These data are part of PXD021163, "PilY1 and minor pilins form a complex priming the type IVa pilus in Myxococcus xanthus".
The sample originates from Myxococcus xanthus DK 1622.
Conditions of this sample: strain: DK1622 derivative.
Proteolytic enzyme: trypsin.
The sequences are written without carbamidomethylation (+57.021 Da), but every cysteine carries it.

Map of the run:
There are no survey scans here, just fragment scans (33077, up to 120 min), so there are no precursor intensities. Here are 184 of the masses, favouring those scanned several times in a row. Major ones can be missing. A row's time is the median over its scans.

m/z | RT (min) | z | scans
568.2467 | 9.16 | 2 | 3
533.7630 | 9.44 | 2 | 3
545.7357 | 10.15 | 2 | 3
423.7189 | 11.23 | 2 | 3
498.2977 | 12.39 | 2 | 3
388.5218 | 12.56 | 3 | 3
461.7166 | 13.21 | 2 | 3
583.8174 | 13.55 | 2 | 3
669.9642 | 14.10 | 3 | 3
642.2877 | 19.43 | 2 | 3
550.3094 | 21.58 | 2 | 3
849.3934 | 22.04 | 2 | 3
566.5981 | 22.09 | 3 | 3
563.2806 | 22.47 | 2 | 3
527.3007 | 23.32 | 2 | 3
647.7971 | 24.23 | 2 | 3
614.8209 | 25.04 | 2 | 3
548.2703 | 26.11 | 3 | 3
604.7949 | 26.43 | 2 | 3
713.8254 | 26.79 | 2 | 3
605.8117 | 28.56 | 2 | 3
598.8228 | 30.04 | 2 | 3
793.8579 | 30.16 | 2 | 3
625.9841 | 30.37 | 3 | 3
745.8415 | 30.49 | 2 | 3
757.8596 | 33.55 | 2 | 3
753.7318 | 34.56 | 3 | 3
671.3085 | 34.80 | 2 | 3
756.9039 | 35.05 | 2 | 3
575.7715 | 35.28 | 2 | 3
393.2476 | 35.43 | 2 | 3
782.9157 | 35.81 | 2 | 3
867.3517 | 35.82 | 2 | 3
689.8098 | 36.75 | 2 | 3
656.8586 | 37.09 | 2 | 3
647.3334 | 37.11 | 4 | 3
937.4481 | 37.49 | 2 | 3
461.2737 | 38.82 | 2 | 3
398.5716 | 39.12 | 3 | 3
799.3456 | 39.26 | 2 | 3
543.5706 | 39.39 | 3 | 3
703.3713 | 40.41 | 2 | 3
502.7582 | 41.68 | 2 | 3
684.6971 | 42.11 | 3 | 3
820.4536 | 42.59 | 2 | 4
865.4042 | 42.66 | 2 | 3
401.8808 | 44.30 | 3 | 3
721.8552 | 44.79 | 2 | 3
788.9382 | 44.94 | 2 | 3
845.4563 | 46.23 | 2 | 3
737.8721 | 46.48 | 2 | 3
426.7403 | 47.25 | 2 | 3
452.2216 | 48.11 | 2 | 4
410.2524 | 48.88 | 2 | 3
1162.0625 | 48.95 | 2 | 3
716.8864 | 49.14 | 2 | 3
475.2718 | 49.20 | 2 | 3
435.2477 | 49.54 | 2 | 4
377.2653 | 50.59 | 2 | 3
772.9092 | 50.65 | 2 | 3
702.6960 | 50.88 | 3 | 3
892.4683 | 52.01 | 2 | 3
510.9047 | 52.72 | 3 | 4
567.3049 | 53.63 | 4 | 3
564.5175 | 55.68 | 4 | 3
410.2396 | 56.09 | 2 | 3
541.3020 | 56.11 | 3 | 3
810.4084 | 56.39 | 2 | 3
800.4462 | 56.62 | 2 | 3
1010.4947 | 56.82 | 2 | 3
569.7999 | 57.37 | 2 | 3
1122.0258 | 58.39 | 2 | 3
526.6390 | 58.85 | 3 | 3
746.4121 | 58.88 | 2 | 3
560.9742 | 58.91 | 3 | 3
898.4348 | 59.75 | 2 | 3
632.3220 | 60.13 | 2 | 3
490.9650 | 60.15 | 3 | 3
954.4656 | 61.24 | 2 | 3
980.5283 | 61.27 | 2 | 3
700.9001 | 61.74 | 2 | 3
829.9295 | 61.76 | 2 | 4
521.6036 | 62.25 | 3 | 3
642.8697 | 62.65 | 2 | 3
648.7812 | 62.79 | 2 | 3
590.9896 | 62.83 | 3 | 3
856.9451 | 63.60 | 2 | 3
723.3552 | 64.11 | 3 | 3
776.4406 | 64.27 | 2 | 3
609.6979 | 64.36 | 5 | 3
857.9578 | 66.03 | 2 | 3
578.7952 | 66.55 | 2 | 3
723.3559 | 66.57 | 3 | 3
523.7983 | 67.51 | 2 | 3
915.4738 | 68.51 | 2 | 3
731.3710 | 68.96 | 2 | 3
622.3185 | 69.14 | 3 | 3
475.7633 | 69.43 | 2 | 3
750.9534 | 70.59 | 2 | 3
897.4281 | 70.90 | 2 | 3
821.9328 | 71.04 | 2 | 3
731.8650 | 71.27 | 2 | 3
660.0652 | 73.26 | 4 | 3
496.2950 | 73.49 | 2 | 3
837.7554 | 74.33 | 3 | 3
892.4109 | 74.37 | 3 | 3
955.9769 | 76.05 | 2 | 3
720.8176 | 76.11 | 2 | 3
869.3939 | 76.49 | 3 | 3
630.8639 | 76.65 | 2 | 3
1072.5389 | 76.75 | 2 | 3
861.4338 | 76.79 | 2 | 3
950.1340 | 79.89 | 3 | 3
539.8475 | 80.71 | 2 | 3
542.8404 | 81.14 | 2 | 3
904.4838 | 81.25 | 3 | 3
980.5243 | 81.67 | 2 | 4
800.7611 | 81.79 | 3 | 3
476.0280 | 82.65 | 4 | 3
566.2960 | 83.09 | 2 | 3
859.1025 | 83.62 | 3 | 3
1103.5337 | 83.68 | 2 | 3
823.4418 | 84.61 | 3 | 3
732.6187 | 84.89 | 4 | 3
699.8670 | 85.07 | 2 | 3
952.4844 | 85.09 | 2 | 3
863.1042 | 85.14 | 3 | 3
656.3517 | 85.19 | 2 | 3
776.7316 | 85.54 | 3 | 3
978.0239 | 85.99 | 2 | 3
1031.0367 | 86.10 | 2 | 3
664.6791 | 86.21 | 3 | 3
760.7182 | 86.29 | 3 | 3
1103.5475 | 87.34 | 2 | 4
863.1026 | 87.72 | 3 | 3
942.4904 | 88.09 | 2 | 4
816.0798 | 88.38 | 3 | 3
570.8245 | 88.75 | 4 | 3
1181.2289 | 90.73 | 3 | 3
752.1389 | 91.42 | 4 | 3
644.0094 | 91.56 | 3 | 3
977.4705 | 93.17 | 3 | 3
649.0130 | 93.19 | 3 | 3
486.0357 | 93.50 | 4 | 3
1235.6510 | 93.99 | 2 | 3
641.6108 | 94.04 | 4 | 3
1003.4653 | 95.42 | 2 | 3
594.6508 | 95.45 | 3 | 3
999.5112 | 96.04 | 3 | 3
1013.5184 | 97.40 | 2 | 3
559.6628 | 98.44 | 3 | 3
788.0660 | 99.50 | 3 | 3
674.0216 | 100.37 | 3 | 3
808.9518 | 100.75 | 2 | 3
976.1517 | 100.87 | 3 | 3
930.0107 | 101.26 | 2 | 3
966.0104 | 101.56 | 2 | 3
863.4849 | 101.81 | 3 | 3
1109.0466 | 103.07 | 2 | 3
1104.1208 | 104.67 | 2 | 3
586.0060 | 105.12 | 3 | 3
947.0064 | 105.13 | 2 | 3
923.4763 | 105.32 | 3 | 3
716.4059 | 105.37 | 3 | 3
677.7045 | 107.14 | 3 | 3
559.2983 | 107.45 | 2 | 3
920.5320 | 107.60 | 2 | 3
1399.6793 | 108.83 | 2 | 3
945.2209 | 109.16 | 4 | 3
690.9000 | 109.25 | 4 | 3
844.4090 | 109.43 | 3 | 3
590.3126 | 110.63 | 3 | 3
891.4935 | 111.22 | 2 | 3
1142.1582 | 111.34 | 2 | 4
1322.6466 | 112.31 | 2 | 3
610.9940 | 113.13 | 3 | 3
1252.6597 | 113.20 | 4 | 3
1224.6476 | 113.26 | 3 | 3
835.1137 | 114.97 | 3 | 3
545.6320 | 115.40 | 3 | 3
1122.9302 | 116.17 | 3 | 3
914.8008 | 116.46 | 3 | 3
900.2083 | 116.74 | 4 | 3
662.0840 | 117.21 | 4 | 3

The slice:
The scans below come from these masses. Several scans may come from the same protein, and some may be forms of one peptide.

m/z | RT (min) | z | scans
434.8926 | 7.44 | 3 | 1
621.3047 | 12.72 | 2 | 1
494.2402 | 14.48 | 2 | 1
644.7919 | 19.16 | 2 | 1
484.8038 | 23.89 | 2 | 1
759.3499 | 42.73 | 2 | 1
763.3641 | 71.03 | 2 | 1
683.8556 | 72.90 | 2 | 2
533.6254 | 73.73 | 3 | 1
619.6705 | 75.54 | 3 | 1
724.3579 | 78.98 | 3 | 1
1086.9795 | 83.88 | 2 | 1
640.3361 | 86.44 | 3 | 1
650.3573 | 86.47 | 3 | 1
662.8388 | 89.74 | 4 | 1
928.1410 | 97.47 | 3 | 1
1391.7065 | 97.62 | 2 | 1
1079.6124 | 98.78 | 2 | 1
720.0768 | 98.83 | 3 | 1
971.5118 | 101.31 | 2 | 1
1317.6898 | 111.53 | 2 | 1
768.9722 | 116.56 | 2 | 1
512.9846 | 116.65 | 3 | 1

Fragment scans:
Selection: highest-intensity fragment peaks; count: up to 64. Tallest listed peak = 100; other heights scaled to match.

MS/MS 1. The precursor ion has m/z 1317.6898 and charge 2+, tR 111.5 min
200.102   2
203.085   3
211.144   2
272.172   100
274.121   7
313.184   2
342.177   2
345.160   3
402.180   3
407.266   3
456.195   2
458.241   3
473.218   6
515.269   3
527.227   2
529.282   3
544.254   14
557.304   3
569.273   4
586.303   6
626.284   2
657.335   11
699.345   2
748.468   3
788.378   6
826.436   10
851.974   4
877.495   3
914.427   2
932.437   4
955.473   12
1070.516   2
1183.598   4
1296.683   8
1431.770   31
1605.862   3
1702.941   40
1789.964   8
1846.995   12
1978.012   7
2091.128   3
Proposed peptide: AAMAQALMGSPPLVLLDEPTAGLDPR (0.99)
Annotated peaks: 272.172 [y2], 557.304 [y5], 826.436 [y8], 955.473 [y9], 1070.516 [y10], 1183.598 [y11], 1296.683 [y12], 1605.862 [y15], 1702.941 [y16], 851.974 [y16++], 1789.964 [y17], 1846.995 [y18], 1978.012 [y19], 2091.128 [y20], 274.121 [b3], 345.160 [b4], 473.218 [b5], 544.254 [b6], 657.335 [b7], 788.378 [b8], 932.437 [b10], 456.195 [b5-NH3], 527.227 [b6-NH3], 914.427 [b10-H2O], 200.102 [AQ internal], 203.085 [AM internal], 211.144 [PL internal], 313.184 [QAL internal], 402.180 [AMAQ internal], 407.266 [PPLV internal]

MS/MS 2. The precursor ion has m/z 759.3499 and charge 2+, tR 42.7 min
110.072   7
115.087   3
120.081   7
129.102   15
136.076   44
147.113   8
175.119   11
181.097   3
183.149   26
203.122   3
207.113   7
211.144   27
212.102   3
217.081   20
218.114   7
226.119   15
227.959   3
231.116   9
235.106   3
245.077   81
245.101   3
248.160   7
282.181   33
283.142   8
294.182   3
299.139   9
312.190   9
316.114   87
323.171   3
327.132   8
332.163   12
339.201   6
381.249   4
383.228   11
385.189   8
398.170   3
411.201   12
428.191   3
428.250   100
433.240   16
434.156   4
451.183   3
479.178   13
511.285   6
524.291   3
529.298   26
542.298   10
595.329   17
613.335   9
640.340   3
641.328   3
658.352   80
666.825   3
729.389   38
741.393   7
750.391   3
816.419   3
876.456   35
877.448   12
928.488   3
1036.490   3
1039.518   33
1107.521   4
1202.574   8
Proposed peptide: DEAYYFAPQGQTK (0.99)
Annotated peaks: 147.113 [y1], 248.160 [y2], 433.240 [y4], 658.352 [y6], 729.389 [y7], 876.456 [y8], 1039.518 [y9], 1202.574 [y10], 245.077 [b2], 316.114 [b3], 479.178 [b4], 129.102 [y1-H2O], 640.340 [y6-H2O], 641.328 [y6-NH3], 217.081 [a2], 451.183 [a4], 207.113 [AY-CO internal], 226.119 [PQ internal], 235.106 [AY internal], 283.142 [PQG internal], 299.139 [YY-CO internal], 327.132 [YY internal], 398.170 [AYY internal], 411.201 [PQGQ internal], 120.081 [immonium F], 136.076 [immonium Y]

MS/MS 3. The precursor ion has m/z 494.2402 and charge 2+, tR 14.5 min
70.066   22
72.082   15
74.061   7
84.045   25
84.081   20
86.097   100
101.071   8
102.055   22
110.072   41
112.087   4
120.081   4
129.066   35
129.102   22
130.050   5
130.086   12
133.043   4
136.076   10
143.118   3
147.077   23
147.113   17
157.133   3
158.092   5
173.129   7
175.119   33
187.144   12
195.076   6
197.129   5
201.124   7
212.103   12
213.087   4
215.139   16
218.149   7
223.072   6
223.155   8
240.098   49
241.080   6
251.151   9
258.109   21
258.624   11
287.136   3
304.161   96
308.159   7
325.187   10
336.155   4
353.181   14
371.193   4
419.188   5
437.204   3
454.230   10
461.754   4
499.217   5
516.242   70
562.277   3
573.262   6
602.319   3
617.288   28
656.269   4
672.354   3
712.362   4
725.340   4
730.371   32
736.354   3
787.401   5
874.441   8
Proposed peptide: EQLTPDER (0.99)
Annotated peaks: 175.119 [y1], 304.161 [y2], 419.188 [y3], 516.242 [y4], 258.624 [y4++], 617.288 [y5], 730.371 [y6], 258.109 [b2], 371.193 [b3], 158.092 [y1-NH3], 287.136 [y2-NH3], 499.217 [y4-NH3], 712.362 [y6-H2O], 240.098 [b2-H2O], 241.080 [b2-NH3], 353.181 [b3-H2O], 454.230 [b4-H2O], 102.055 [a1], 187.144 [LT-CO internal], 197.129 [LT-H2O internal], 213.087 [PD internal], 215.139 [LT internal], 70.066 [immonium P], 74.061 [immonium T], 84.045 [immonium E-H2O], 86.097 [immonium L/I], 101.071 [immonium Q], 112.087 [immonium R-NH3]

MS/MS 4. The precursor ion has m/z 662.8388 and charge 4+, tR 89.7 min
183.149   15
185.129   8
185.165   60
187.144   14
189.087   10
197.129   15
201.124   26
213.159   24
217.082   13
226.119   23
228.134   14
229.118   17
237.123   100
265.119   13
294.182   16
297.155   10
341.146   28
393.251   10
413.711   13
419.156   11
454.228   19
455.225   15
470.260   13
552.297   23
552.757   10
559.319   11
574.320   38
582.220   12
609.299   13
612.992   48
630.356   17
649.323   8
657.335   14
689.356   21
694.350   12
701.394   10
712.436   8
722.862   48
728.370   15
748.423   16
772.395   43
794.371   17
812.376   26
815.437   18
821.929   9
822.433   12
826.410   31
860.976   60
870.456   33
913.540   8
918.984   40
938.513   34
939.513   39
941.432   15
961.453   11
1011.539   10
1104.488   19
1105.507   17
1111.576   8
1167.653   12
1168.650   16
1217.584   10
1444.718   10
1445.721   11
Proposed peptide: LVSEYGYPPVVGGLLYDHHFVMR (0.99)
Annotated peaks: 552.297 [y4], 689.356 [y5], 826.410 [y6], 413.711 [y6++], 941.432 [y7], 552.757 [y8++], 1217.584 [y9], 609.299 [y9++], 694.350 [y11++], 1444.718 [y12], 722.862 [y12++], 772.395 [y13++], 821.929 [y14++], 870.456 [y15++], 918.984 [y16++], 612.992 [y16+++], 213.159 [b2], 649.323 [b6], 812.376 [b7], 794.371 [b7-H2O], 185.165 [a2], 189.087 [SE-CO internal], 197.129 [PV internal], 217.082 [SE internal], 228.134 [GGL internal], 294.182 [PPV internal], 393.251 [PPVV internal], 822.433 [y14++ isotope], 1445.721 [y12 isotope]
Further peaks fit a co-eluting peptide: TYPQDLVTKPIAFFTSR/3 at m/z 662.02, with 265.119 [b2], 657.335 [y5], 728.370 [y6], 938.513 [y8], 1167.653 [y10]

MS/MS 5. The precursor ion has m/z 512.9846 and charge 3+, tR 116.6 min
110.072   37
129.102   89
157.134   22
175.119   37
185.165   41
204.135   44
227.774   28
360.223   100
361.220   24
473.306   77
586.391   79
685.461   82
Proposed peptide: VSDIGPGLLVLLGVGK (0.90)
Annotated peaks: 204.135 [y2], 360.223 [y4], 473.306 [y5], 586.391 [y6], 685.461 [y7], 129.102 [y1-H2O]

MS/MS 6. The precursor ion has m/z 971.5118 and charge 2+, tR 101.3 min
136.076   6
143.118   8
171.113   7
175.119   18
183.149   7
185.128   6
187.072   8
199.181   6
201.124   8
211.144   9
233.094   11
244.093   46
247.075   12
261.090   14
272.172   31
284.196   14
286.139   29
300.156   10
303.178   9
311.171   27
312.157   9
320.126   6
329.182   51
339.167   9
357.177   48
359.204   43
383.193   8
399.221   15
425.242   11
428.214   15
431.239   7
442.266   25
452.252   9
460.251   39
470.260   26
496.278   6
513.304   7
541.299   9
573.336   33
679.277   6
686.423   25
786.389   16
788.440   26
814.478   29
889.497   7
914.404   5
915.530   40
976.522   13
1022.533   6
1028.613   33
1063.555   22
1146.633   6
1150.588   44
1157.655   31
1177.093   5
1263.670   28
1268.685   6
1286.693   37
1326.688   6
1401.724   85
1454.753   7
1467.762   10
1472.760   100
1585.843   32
Proposed peptide: ADGLLADEELTQLLTSPR (0.99)
Annotated peaks: 175.119 [y1], 272.172 [y2], 359.204 [y3], 460.251 [y4], 573.336 [y5], 686.423 [y6], 814.478 [y7], 915.530 [y8], 1028.613 [y9], 1157.655 [y10], 1286.693 [y11], 1401.724 [y12], 1472.760 [y13], 1585.843 [y14], 187.072 [b2], 244.093 [b3], 357.177 [b4], 470.260 [b5], 541.299 [b6], 914.404 [b9], 1268.685 [y11-H2O], 1454.753 [y13-H2O], 339.167 [b4-H2O], 452.252 [b5-H2O], 329.182 [a4], 442.266 [a5], 513.304 [a6], 143.118 [GL-CO internal], 171.113 [GL internal], 185.128 [LA internal], 284.196 [GLL internal], 286.139 [DGL internal], 300.156 [LAD internal], 399.221 [DGLL internal]
Further peaks fit a co-eluting peptide: MDLDGFLSSSTPLFQGAR/2 at m/z 971.47, with 247.075 [b2], 303.178 [y3], 431.239 [y4], 679.277 [b6], 788.440 [y7], 976.522 [y9], 1063.555 [y10], 1150.588 [y11], 1263.670 [y12], 1467.762 [y14]

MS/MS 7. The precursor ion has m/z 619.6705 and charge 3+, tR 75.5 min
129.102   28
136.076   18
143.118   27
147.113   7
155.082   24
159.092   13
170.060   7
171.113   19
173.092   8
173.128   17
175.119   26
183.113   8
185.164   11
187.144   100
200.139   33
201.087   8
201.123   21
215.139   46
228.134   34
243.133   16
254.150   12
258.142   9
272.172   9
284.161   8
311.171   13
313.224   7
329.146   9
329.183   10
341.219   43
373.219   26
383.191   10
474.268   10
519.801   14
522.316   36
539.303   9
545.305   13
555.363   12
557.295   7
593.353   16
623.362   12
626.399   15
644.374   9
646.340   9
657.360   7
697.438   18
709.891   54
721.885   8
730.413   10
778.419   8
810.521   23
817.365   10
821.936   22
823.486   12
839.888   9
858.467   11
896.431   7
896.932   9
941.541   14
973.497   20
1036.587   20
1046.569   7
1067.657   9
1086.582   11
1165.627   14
Proposed peptide: TLSLENLIDQHAPHIR (0.99)
Annotated peaks: 175.119 [y1], 522.316 [y4], 593.353 [y5], 730.413 [y6], 858.467 [y7], 973.497 [y8], 1086.582 [y9], 657.360 [y11++], 721.885 [y12++], 778.419 [y13++], 821.936 [y14++], 215.139 [b2], 284.161 [b3-H2O], 187.144 [a2]
Further peaks fit a co-eluting peptide: NLLVPGVEGGVTVHIPTR/3 at m/z 620.02, with 228.134 [b2], 341.219 [b3], 373.219 [y3], 623.362 [y5], 1036.587 [y10], 1165.627 [y11]

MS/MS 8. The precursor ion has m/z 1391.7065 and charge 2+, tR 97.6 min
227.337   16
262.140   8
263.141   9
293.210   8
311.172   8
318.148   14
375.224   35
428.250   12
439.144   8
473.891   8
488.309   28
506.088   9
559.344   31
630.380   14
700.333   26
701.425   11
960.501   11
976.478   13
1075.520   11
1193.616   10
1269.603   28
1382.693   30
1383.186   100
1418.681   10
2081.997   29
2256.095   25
Proposed peptide: QTVVVSSHNLQELEELCDAAAILDK (0.90)
Annotated peaks: 262.140 [y2], 375.224 [y3], 488.309 [y4], 559.344 [y5], 630.380 [y6], 701.425 [y7], 976.478 [y9], 2256.095 [y20], 428.250 [b4], 1193.616 [b11], 2081.997 [b18], 311.172 [b3-H2O], 1382.693 [p-H2O++], 1383.186 [p-NH3++]

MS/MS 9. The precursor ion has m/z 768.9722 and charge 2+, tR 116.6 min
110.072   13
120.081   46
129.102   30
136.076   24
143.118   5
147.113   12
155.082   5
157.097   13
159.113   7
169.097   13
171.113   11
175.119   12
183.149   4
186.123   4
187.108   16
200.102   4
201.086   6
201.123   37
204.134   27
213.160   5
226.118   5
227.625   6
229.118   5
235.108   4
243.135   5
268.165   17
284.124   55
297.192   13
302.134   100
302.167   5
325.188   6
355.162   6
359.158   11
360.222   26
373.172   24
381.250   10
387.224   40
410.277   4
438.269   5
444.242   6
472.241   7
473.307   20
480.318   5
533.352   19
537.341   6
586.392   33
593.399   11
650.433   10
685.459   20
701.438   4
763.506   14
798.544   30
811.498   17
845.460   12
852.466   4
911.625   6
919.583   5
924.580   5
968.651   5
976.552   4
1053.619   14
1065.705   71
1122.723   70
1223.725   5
The same neutral mass as scan 5, in a different charge state and at about the same time. Recurring here: scan 5's y2, y4, y5, y6 and y7.
Proposed peptide: VSDIGPGLLVLLGVGK (0.99)
Annotated peaks: 147.113 [y1], 204.134 [y2], 360.222 [y4], 473.307 [y5], 586.392 [y6], 685.459 [y7], 798.544 [y8], 911.625 [y9], 968.651 [y10], 1065.705 [y11], 533.352 [y11++], 1122.723 [y12], 187.108 [b2], 302.134 [b3], 472.241 [b5], 129.102 [y1-H2O], 186.123 [y2-H2O], 169.097 [b2-H2O], 284.124 [b3-H2O], 159.113 [a2], 444.242 [a5], 143.118 [IG-CO internal], 155.082 [GP internal], 157.097 [GV internal], 171.113 [IG internal], 201.123 [DI-CO internal], 213.160 [LV internal], 229.118 [DI internal], 268.165 [IGP internal], 325.188 [IGPG internal], 373.172 [SDIG internal], 381.250 [PGLL internal], 480.318 [PGLLV internal], 593.399 [PGLLVL internal]

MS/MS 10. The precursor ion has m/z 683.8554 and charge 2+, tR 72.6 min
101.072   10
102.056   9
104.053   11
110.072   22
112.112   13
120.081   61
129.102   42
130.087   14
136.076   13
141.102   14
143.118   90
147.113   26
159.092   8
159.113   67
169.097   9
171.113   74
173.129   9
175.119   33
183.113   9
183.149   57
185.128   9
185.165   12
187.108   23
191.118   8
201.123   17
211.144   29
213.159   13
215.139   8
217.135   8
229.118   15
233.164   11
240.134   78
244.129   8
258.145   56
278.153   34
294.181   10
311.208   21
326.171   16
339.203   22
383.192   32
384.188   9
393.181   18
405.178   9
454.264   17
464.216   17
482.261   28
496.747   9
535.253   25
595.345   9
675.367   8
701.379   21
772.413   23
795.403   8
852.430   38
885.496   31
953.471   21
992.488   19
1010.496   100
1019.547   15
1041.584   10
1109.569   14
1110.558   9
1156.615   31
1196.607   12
Proposed peptide: GLSVGTGIFAADMK (0.99)
Annotated peaks: 147.113 [y1], 278.153 [y2], 393.181 [y3], 464.216 [y4], 535.253 [y5], 795.403 [y7], 852.430 [y8], 953.471 [y9], 1010.496 [y10], 1109.569 [y11], 1196.607 [y12], 171.113 [b2], 258.145 [b3], 129.102 [y1-H2O], 130.087 [y1-NH3], 992.488 [y10-H2O], 496.747 [y10-H2O++], 240.134 [b3-H2O], 339.203 [b4-H2O], 143.118 [a2], 159.113 [SV-CO internal], 169.097 [SV-H2O internal], 173.129 [LS-CO internal], 183.113 [LS-H2O internal], 187.108 [SV internal], 201.123 [LS internal], 244.129 [SVG internal], 405.178 [FAAD internal], 104.053 [immonium M], 120.081 [immonium F]

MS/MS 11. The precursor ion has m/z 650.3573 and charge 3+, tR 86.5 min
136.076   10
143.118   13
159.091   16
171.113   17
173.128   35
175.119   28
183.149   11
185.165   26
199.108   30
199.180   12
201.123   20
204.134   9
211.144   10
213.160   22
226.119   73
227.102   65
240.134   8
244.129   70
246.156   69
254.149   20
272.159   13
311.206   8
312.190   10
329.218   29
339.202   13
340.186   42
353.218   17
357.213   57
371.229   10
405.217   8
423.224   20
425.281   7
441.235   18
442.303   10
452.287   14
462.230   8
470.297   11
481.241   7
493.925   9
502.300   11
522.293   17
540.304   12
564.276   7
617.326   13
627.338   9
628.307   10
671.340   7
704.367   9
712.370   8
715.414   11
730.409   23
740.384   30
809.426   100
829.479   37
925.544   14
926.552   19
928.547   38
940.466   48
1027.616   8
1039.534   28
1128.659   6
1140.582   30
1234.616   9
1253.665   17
Proposed peptide: GSVIIPELTVMPHITDAR (0.99)
Annotated peaks: 175.119 [y1], 246.156 [y2], 462.230 [y4], 712.370 [y6], 809.426 [y7], 405.217 [y7++], 940.466 [y8], 1039.534 [y9], 1140.582 [y10], 1253.665 [y11], 627.338 [y11++], 740.384 [y13++], 244.129 [b3], 357.213 [b4], 470.297 [b5], 226.119 [b3-H2O], 339.202 [b4-H2O], 452.287 [b5-H2O], 329.218 [a4], 442.303 [a5], 173.128 [TV-CO internal], 183.149 [IP-CO internal], 185.165 [VI-CO internal], 199.108 [PE-CO internal], 201.123 [TV internal], 211.144 [IP internal], 213.160 [VI internal], 227.102 [PE internal], 340.186 [IPE internal], 441.235 [PELT internal], 540.304 [PELTV internal], 564.276 [PHITD internal], 671.340 [PELTVM internal]

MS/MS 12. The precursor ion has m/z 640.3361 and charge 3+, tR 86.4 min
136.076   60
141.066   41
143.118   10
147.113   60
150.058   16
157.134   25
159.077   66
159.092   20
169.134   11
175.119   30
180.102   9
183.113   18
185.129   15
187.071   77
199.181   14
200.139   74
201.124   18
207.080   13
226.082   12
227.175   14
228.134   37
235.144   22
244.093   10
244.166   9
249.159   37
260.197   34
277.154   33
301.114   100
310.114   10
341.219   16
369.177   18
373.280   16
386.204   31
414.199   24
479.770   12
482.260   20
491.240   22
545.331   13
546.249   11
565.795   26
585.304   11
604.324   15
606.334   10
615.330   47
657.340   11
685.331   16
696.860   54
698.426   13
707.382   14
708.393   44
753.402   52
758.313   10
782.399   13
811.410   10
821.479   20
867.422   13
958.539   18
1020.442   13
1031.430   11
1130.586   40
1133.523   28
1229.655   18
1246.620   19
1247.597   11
Proposed peptide: GENILYVGDHIYGDILK (0.99)
Annotated peaks: 147.113 [y1], 260.197 [y2], 373.280 [y3], 545.331 [y5], 708.393 [y6], 821.479 [y7], 958.539 [y8], 479.770 [y8++], 1130.586 [y10], 565.795 [y10++], 1229.655 [y11], 615.330 [y11++], 696.860 [y12++], 753.402 [y13++], 187.071 [b2], 301.114 [b3], 414.199 [b4], 159.077 [a2], 386.204 [a4], 199.181 [IL-CO internal], 200.139 [NI-CO internal], 226.082 [EN-H2O internal], 227.175 [IL internal], 228.134 [NI internal], 244.093 [EN internal], 249.159 [LY-CO internal], 277.154 [LY internal], 310.114 [GDH internal], 341.219 [NIL internal], 136.076 [immonium Y]

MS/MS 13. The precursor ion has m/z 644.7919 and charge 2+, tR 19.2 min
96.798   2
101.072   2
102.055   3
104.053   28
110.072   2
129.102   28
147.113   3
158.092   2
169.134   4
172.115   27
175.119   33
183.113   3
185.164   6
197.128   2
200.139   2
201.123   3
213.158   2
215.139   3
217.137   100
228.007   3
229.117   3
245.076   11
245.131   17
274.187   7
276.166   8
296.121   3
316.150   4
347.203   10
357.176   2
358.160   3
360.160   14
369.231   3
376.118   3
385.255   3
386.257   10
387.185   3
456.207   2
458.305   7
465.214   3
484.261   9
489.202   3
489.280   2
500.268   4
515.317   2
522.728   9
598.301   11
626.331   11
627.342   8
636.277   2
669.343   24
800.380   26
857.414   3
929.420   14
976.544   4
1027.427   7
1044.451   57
Proposed peptide: MIDEMANHATR (0.99)
Annotated peaks: 175.119 [y1], 276.166 [y2], 347.203 [y3], 484.261 [y4], 598.301 [y5], 669.343 [y6], 800.380 [y7], 929.420 [y8], 465.214 [y8++], 1044.451 [y9], 522.728 [y9++], 245.131 [b2], 360.160 [b3], 489.202 [b4], 158.092 [y1-NH3], 456.207 [y8-H2O++], 1027.427 [y9-NH3], 217.137 [a2], 636.277 [p-NH3++], 201.123 [ID-CO internal], 229.117 [ID internal], 245.076 [DE internal], 358.160 [IDE internal], 376.118 [DEM internal], 102.055 [immonium E], 104.053 [immonium M], 110.072 [immonium H]

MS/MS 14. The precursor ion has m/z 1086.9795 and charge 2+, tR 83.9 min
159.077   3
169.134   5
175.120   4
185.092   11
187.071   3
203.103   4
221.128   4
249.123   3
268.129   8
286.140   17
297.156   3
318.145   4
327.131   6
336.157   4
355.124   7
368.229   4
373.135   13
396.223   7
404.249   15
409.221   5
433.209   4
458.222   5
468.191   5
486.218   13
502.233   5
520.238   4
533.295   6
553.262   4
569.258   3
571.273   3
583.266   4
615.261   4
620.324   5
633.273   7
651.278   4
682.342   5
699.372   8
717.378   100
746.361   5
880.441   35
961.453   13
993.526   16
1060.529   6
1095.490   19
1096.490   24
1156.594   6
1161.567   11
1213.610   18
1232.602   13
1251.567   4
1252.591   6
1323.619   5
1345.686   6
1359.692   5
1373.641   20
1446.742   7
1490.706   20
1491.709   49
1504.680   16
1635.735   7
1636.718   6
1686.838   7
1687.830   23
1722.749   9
Proposed peptide: TTTFSMMCGYLYPSEGSLK (0.90)
Annotated peaks: 404.249 [y4], 533.295 [y5], 620.324 [y6], 717.378 [y7], 880.441 [y8], 993.526 [y9], 1156.594 [y10], 1213.610 [y11], 1373.641 [y12], 1504.680 [y13], 1635.735 [y14], 1722.749 [y15], 203.103 [b2], 699.372 [y7-H2O], 185.092 [b2-H2O], 286.140 [b3-H2O], 433.209 [b4-H2O], 520.238 [b5-H2O], 651.278 [b6-H2O], 159.077 [EG-CO internal], 187.071 [EG internal], 221.128 [TF-CO internal], 249.123 [TF internal], 318.145 [TFS-H2O internal], 336.157 [TFS internal], 571.273 [PSEGSL internal]
Further peaks fit a co-eluting peptide: IENENQTLATVSFQNYFR/2 at m/z 1087.53, with 175.120 [y1], 486.218 [b4], 961.453 [y7], 1161.567 [y9], 1232.602 [y10], 1345.686 [y11], 1446.742 [y12]

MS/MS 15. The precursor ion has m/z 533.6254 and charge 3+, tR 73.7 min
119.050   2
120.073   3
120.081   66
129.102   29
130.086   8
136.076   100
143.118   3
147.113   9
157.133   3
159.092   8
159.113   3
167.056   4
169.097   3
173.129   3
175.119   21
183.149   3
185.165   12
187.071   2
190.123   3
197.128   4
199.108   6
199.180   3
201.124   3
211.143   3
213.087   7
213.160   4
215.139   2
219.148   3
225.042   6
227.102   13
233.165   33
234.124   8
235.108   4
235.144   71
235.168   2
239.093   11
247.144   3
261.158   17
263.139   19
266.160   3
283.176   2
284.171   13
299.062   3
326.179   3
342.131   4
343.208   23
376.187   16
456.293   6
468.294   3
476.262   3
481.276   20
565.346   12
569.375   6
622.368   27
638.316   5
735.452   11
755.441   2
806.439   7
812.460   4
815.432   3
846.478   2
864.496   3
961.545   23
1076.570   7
Proposed peptide: YVFLDPELGPALHK (0.99)
Annotated peaks: 147.113 [y1], 284.171 [y2], 468.294 [y4], 565.346 [y5], 283.176 [y5++], 622.368 [y6], 735.452 [y7], 864.496 [y8], 961.545 [y9], 481.276 [y9++], 1076.570 [y10], 263.139 [b2], 638.316 [b5], 129.102 [y1-H2O], 130.086 [y1-NH3], 266.160 [y2-H2O], 846.478 [y8-H2O], 235.144 [a2], 169.097 [PA internal], 199.108 [PE-CO internal], 213.087 [DP internal], 219.148 [VF-CO internal], 227.102 [PE internal], 233.165 [FL-CO internal], 247.144 [VF internal], 261.158 [FL internal], 342.131 [DPE internal], 376.187 [FLD internal], 120.081 [immonium F], 136.076 [immonium Y]

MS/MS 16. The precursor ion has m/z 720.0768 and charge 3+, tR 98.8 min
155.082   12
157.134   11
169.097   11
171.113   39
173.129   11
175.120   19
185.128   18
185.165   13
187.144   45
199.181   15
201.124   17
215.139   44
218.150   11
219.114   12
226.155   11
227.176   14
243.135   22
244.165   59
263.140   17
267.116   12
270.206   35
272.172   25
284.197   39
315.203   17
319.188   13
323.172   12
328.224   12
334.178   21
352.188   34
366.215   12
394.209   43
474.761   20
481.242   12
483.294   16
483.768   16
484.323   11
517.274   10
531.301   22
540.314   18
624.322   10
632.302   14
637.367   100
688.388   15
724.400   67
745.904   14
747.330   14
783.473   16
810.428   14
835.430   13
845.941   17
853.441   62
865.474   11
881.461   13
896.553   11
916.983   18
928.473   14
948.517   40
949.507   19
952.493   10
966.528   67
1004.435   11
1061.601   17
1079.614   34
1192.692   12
Proposed peptide: VALVNDGPVTLLLESPGPAAPK (0.99)
Annotated peaks: 244.165 [y2], 315.203 [y3], 483.294 [y5], 540.314 [y6], 637.367 [y7], 319.188 [y7++], 724.400 [y8], 853.441 [y9], 483.768 [y10++], 171.113 [b2], 284.197 [b3], 865.474 [b9], 966.528 [b10], 1079.614 [b11], 1192.692 [b12], 226.155 [y2-H2O], 835.430 [y9-H2O], 474.761 [y10-H2O++], 531.301 [y11-H2O++], 948.517 [b10-H2O], 949.507 [b10-NH3], 1061.601 [b11-H2O], 155.082 [GP internal], 157.134 [AL-CO internal], 169.097 [PA internal], 173.129 [VT-CO internal], 185.128 [AL internal], 187.144 [TL-CO internal], 199.181 [LL-CO internal], 201.124 [VT internal], 215.139 [TL internal], 227.176 [LL internal], 243.135 [LE internal], 323.172 [PGPA internal], 328.224 [TLL internal], 394.209 [PGPAA internal]

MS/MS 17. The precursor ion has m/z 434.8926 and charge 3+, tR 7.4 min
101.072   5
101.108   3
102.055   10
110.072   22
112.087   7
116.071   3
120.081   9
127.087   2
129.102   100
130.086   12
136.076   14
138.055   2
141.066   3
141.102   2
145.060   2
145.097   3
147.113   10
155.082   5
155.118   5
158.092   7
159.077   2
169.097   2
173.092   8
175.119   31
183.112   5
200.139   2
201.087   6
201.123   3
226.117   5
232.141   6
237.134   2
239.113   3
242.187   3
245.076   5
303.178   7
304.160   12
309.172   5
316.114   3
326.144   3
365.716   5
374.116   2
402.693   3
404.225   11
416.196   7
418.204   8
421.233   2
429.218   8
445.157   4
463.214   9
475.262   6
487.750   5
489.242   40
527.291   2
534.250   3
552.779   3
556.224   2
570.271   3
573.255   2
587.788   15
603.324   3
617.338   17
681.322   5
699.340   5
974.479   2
Proposed peptide: KAEDELKANER (0.99)
Annotated peaks: 175.119 [y1], 304.160 [y2], 418.204 [y3], 489.242 [y4], 617.338 [y5], 309.172 [y5++], 365.716 [y6++], 974.479 [y8], 487.750 [y8++], 587.788 [y10++], 200.139 [b2], 573.255 [b5], 158.092 [y1-NH3], 421.233 [y7-H2O++], 183.112 [b2-NH3], 556.224 [b5-NH3], 101.108 [a1], 429.218 [p-NH3+++], 316.114 [AED internal], 374.116 [EDE internal], 445.157 [AEDE internal], 102.055 [immonium E], 112.087 [immonium R-NH3]

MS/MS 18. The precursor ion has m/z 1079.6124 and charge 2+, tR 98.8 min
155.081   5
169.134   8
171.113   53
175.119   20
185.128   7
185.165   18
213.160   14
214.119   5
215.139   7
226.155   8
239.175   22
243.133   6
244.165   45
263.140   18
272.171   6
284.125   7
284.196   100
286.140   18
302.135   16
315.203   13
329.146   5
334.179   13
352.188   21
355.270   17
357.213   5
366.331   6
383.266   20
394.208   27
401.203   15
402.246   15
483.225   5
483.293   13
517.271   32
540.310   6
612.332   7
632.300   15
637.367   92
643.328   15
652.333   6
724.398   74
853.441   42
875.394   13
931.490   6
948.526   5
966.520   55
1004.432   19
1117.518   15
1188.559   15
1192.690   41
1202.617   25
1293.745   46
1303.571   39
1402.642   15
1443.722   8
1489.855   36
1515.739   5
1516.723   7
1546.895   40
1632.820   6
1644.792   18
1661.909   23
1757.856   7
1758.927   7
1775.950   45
The same neutral mass as scan 16, at another charge and at about the same time. Recurring here: that scan's b12, y2, y3, y5, y6, y7, y8 and y9.
Proposed peptide: VALVNDGPVTLLLESPGPAAPK (0.99)
Annotated peaks: 244.165 [y2], 315.203 [y3], 483.293 [y5], 540.310 [y6], 637.367 [y7], 724.398 [y8], 853.441 [y9], 1293.745 [y13], 1489.855 [y15], 1546.895 [y16], 1661.909 [y17], 1775.950 [y18], 171.113 [b2], 284.196 [b3], 383.266 [b4], 612.332 [b6], 966.520 [b10], 1192.690 [b12], 226.155 [y2-H2O], 1758.927 [y18-NH3], 652.333 [b7-NH3], 948.526 [b10-H2O], 355.270 [a4], 155.081 [GP internal], 185.128 [AL internal], 185.165 [LV-CO internal], 213.160 [LV internal], 214.119 [VN internal], 215.139 [TL internal], 243.133 [LE internal], 329.146 [VND internal], 394.208 [PGPAA internal]

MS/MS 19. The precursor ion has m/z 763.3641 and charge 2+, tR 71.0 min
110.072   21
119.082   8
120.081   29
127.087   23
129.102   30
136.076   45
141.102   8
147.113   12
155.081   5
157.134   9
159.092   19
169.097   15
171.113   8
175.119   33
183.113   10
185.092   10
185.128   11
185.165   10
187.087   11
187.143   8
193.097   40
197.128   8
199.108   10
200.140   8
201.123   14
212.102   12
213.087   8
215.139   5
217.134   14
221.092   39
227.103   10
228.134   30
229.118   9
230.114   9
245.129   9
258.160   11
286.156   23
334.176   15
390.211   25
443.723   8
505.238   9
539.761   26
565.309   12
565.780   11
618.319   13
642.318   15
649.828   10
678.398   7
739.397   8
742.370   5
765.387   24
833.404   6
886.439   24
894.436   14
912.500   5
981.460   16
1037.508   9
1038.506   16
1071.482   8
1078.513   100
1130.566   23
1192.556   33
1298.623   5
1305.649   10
Proposed peptide: GYINPSEFLDSQR (0.90)
Annotated peaks: 175.119 [y1], 390.211 [y3], 505.238 [y4], 618.319 [y5], 765.387 [y6], 894.436 [y7], 981.460 [y8], 1078.513 [y9], 539.761 [y9++], 1192.556 [y10], 1305.649 [y11], 221.092 [b2], 334.176 [b3], 193.097 [a2], 185.092 [PS internal], 200.140 [IN-CO internal], 201.123 [LD-CO internal], 212.102 [NP internal], 228.134 [IN internal], 229.118 [LD internal], 120.081 [immonium F], 136.076 [immonium Y]

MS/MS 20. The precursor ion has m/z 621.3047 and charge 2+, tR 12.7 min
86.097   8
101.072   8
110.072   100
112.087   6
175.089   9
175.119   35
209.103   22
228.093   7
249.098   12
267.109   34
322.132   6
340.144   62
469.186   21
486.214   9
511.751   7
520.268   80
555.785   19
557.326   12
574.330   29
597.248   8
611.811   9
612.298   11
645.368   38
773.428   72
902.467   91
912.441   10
Proposed peptide: MAHEQAGALSAR (0.99)
Annotated peaks: 175.119 [y1], 574.330 [y6], 645.368 [y7], 773.428 [y8], 902.467 [y9], 520.268 [y10++], 555.785 [y11++], 340.144 [b3], 469.186 [b4], 597.248 [b5], 511.751 [y10-NH3++], 322.132 [b3-H2O], 175.089 [a2], 612.298 [p-H2O++], 209.103 [AH internal], 249.098 [HE-H2O internal], 267.109 [HE internal], 86.097 [immonium L/I], 101.072 [immonium Q], 110.072 [immonium H], 112.087 [immonium R-NH3]

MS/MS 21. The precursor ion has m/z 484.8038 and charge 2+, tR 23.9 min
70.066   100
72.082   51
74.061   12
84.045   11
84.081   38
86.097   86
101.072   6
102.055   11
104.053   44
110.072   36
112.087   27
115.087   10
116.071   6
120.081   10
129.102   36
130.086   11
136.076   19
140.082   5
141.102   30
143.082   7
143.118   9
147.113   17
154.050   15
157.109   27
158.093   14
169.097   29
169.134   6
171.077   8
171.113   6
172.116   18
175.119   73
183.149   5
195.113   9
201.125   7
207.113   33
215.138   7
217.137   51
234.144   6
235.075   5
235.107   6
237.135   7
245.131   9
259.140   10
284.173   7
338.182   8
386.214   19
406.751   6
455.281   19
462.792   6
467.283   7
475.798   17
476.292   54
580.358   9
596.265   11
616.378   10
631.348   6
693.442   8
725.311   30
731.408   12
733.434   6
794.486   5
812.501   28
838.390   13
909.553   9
Proposed peptide: RPVNILTR (0.99)
Annotated peaks: 175.119 [y1], 616.378 [y5], 812.501 [y7], 406.751 [y7++], 580.358 [b5], 693.442 [b6], 794.486 [b7], 157.109 [y1-H2O], 158.093 [y1-NH3], 259.140 [y2-NH3], 237.135 [b2-NH3], 475.798 [p-H2O++], 476.292 [p-NH3++], 70.066 [immonium P], 72.082 [immonium V], 74.061 [immonium T], 86.097 [immonium L/I], 112.087 [immonium R-NH3]

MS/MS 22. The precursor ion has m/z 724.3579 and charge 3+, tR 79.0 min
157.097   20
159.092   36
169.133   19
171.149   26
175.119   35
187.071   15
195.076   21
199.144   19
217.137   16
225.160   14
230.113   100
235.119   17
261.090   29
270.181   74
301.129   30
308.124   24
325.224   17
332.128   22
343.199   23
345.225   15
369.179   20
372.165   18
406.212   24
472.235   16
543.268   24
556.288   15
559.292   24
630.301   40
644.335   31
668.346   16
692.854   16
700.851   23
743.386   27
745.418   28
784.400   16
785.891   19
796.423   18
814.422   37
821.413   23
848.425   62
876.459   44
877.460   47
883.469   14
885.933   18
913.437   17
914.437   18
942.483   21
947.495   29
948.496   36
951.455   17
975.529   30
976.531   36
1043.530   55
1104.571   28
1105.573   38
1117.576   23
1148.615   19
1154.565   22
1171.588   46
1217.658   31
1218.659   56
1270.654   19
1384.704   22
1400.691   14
Proposed peptide: VGLMEAWNVQTQALSHGMAK (0.90)
Annotated peaks: 406.212 [y4], 543.268 [y5], 630.301 [y6], 743.386 [y7], 814.422 [y8], 942.483 [y9], 1043.530 [y10], 1171.588 [y11], 1270.654 [y12], 1384.704 [y13], 692.854 [y13++], 785.891 [y14++], 821.413 [y15++], 885.933 [y16++], 951.455 [y17++], 157.097 [b2], 270.181 [b3], 1154.565 [y11-NH3], 332.128 [MEA internal], 372.165 [AWN internal], 159.092 [immonium W]

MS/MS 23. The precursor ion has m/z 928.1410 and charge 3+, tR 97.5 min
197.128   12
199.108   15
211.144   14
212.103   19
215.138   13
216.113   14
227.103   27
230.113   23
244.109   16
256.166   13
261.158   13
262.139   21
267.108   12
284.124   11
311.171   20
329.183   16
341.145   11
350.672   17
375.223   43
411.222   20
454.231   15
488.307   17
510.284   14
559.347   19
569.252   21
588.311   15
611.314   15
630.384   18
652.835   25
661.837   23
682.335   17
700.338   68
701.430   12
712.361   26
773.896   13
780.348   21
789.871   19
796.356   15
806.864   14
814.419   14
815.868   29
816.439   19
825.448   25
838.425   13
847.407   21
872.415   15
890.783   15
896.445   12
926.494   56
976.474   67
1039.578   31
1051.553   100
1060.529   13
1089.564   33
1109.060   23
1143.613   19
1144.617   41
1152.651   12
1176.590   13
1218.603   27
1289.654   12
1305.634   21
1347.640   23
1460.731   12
Same neutral mass as scan 8, at another charge and at about the same time. Shared peaks include that scan's y2, y3, y4, y5, y6 and y9.
Proposed peptide: QTVVVSSHNLQELEELCDAAAILDK (0.90)
Annotated peaks: 262.139 [y2], 375.223 [y3], 488.307 [y4], 559.347 [y5], 630.384 [y6], 816.439 [y8], 976.474 [y9], 1089.564 [y10], 1218.603 [y11], 1347.640 [y12], 1460.731 [y13], 230.113 [b2], 329.183 [b3], 661.837 [b12++], 212.103 [b2-H2O], 311.171 [b3-H2O], 411.222 [b4-NH3], 510.284 [b5-NH3], 1176.590 [b11-NH3], 588.311 [b11-H2O++], 1305.634 [b12-NH3], 652.835 [b12-H2O++], 773.896 [b14-H2O++], 838.425 [b15-H2O++], 256.166 [AAI internal]

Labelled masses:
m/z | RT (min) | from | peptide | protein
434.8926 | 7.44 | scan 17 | KAEDELKANER | SpoVR-like protein (Q1D058)
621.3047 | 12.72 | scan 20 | MAHEQAGALSAR | HAD superfamily (Subfamily IG) hydrolase, 5'-nucleotidase (Q1D628)
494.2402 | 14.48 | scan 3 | EQLTPDER | HAD superfamily (Subfamily IG) hydrolase, 5'-nucleotidase (Q1D628)
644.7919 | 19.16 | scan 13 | MIDEMANHATR | SpoVR-like protein (Q1D058)
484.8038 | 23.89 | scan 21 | RPVNILTR | SpoVR-like protein (Q1D058)
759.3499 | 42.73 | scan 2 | DEAYYFAPQGQTK | SpoVR-like protein (Q1D058)
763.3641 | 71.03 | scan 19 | GYINPSEFLDSQR | SpoVR-like protein (Q1D058)
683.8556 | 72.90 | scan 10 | GLSVGTGIFAADMK | dtd
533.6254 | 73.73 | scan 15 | YVFLDPELGPALHK | HAD superfamily (Subfamily IG) hydrolase, 5'-nucleotidase (Q1D628)
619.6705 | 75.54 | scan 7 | TLSLENLIDQHAPHIR | SpoVR-like protein (Q1D058)
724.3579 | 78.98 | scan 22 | VGLMEAWNVQTQALSHGMAK | ABC transporter, ATP-binding protein (Q1D7G4)
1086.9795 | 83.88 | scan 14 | TTTFSMMCGYLYPSEGSLK | ABC transporter, ATP-binding protein (Q1D7G4)
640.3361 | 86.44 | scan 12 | GENILYVGDHIYGDILK | HAD superfamily (Subfamily IG) hydrolase, 5'-nucleotidase (Q1D628)
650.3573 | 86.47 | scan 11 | GSVIIPELTVMPHITDAR | ABC transporter, ATP-binding protein (Q1D7G4)
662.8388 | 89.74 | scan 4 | LVSEYGYPPVVGGLLYDHHFVMR | HAD superfamily (Subfamily IG) hydrolase, 5'-nucleotidase (Q1D628)
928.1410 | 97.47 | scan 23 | QTVVVSSHNLQELEELCDAAAILDK | ABC transporter, ATP-binding protein (Q1D7G4)
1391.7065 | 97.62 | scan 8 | QTVVVSSHNLQELEELCDAAAILDK | ABC transporter, ATP-binding protein (Q1D7G4)
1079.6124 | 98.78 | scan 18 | VALVNDGPVTLLLESPGPAAPK | dtd
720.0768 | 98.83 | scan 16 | VALVNDGPVTLLLESPGPAAPK | dtd
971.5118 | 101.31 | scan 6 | ADGLLADEELTQLLTSPR | HAD superfamily (Subfamily IG) hydrolase, 5'-nucleotidase (Q1D628)
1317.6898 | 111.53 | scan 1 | AAMAQALMGSPPLVLLDEPTAGLDPR | ABC transporter, ATP-binding protein (Q1D7G4)
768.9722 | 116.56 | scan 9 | VSDIGPGLLVLLGVGK | dtd
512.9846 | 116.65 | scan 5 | VSDIGPGLLVLLGVGK | dtd

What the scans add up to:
- Scans 1, 8, 11, 14, 22 and 23: 5 peptides of ABC transporter, ATP-binding protein (MXAN_3208, Q1D7G4). These scans cover residues 45-63, 121-140, 142-167, 183-207 and 233-250 of its 302 residues.
- Scans 2, 7, 13, 17, 19 and 21: 6 peptides of SpoVR-like protein (MXAN_5828, Q1D058). These scans cover residues 126-136, 156-171, 178-188, 201-213, 257-269 and 468-475 of its 497 residues.
- Scans 3, 4, 6, 12, 15 and 20: 6 peptides of HAD superfamily (Subfamily IG) hydrolase, 5'-nucleotidase (MXAN_3709, Q1D628). These scans cover residues 45-62, 116-138, 251-264, 365-381, 445-452 and 542-553 of its 569 residues.
- Scans 5, 9, 10, 16 and 18: 3 peptides of D-aminoacyl-tRNA deacylase (dtd, Q1DDE5). These scans cover residues 20-35 and 117-152 of its 153 residues.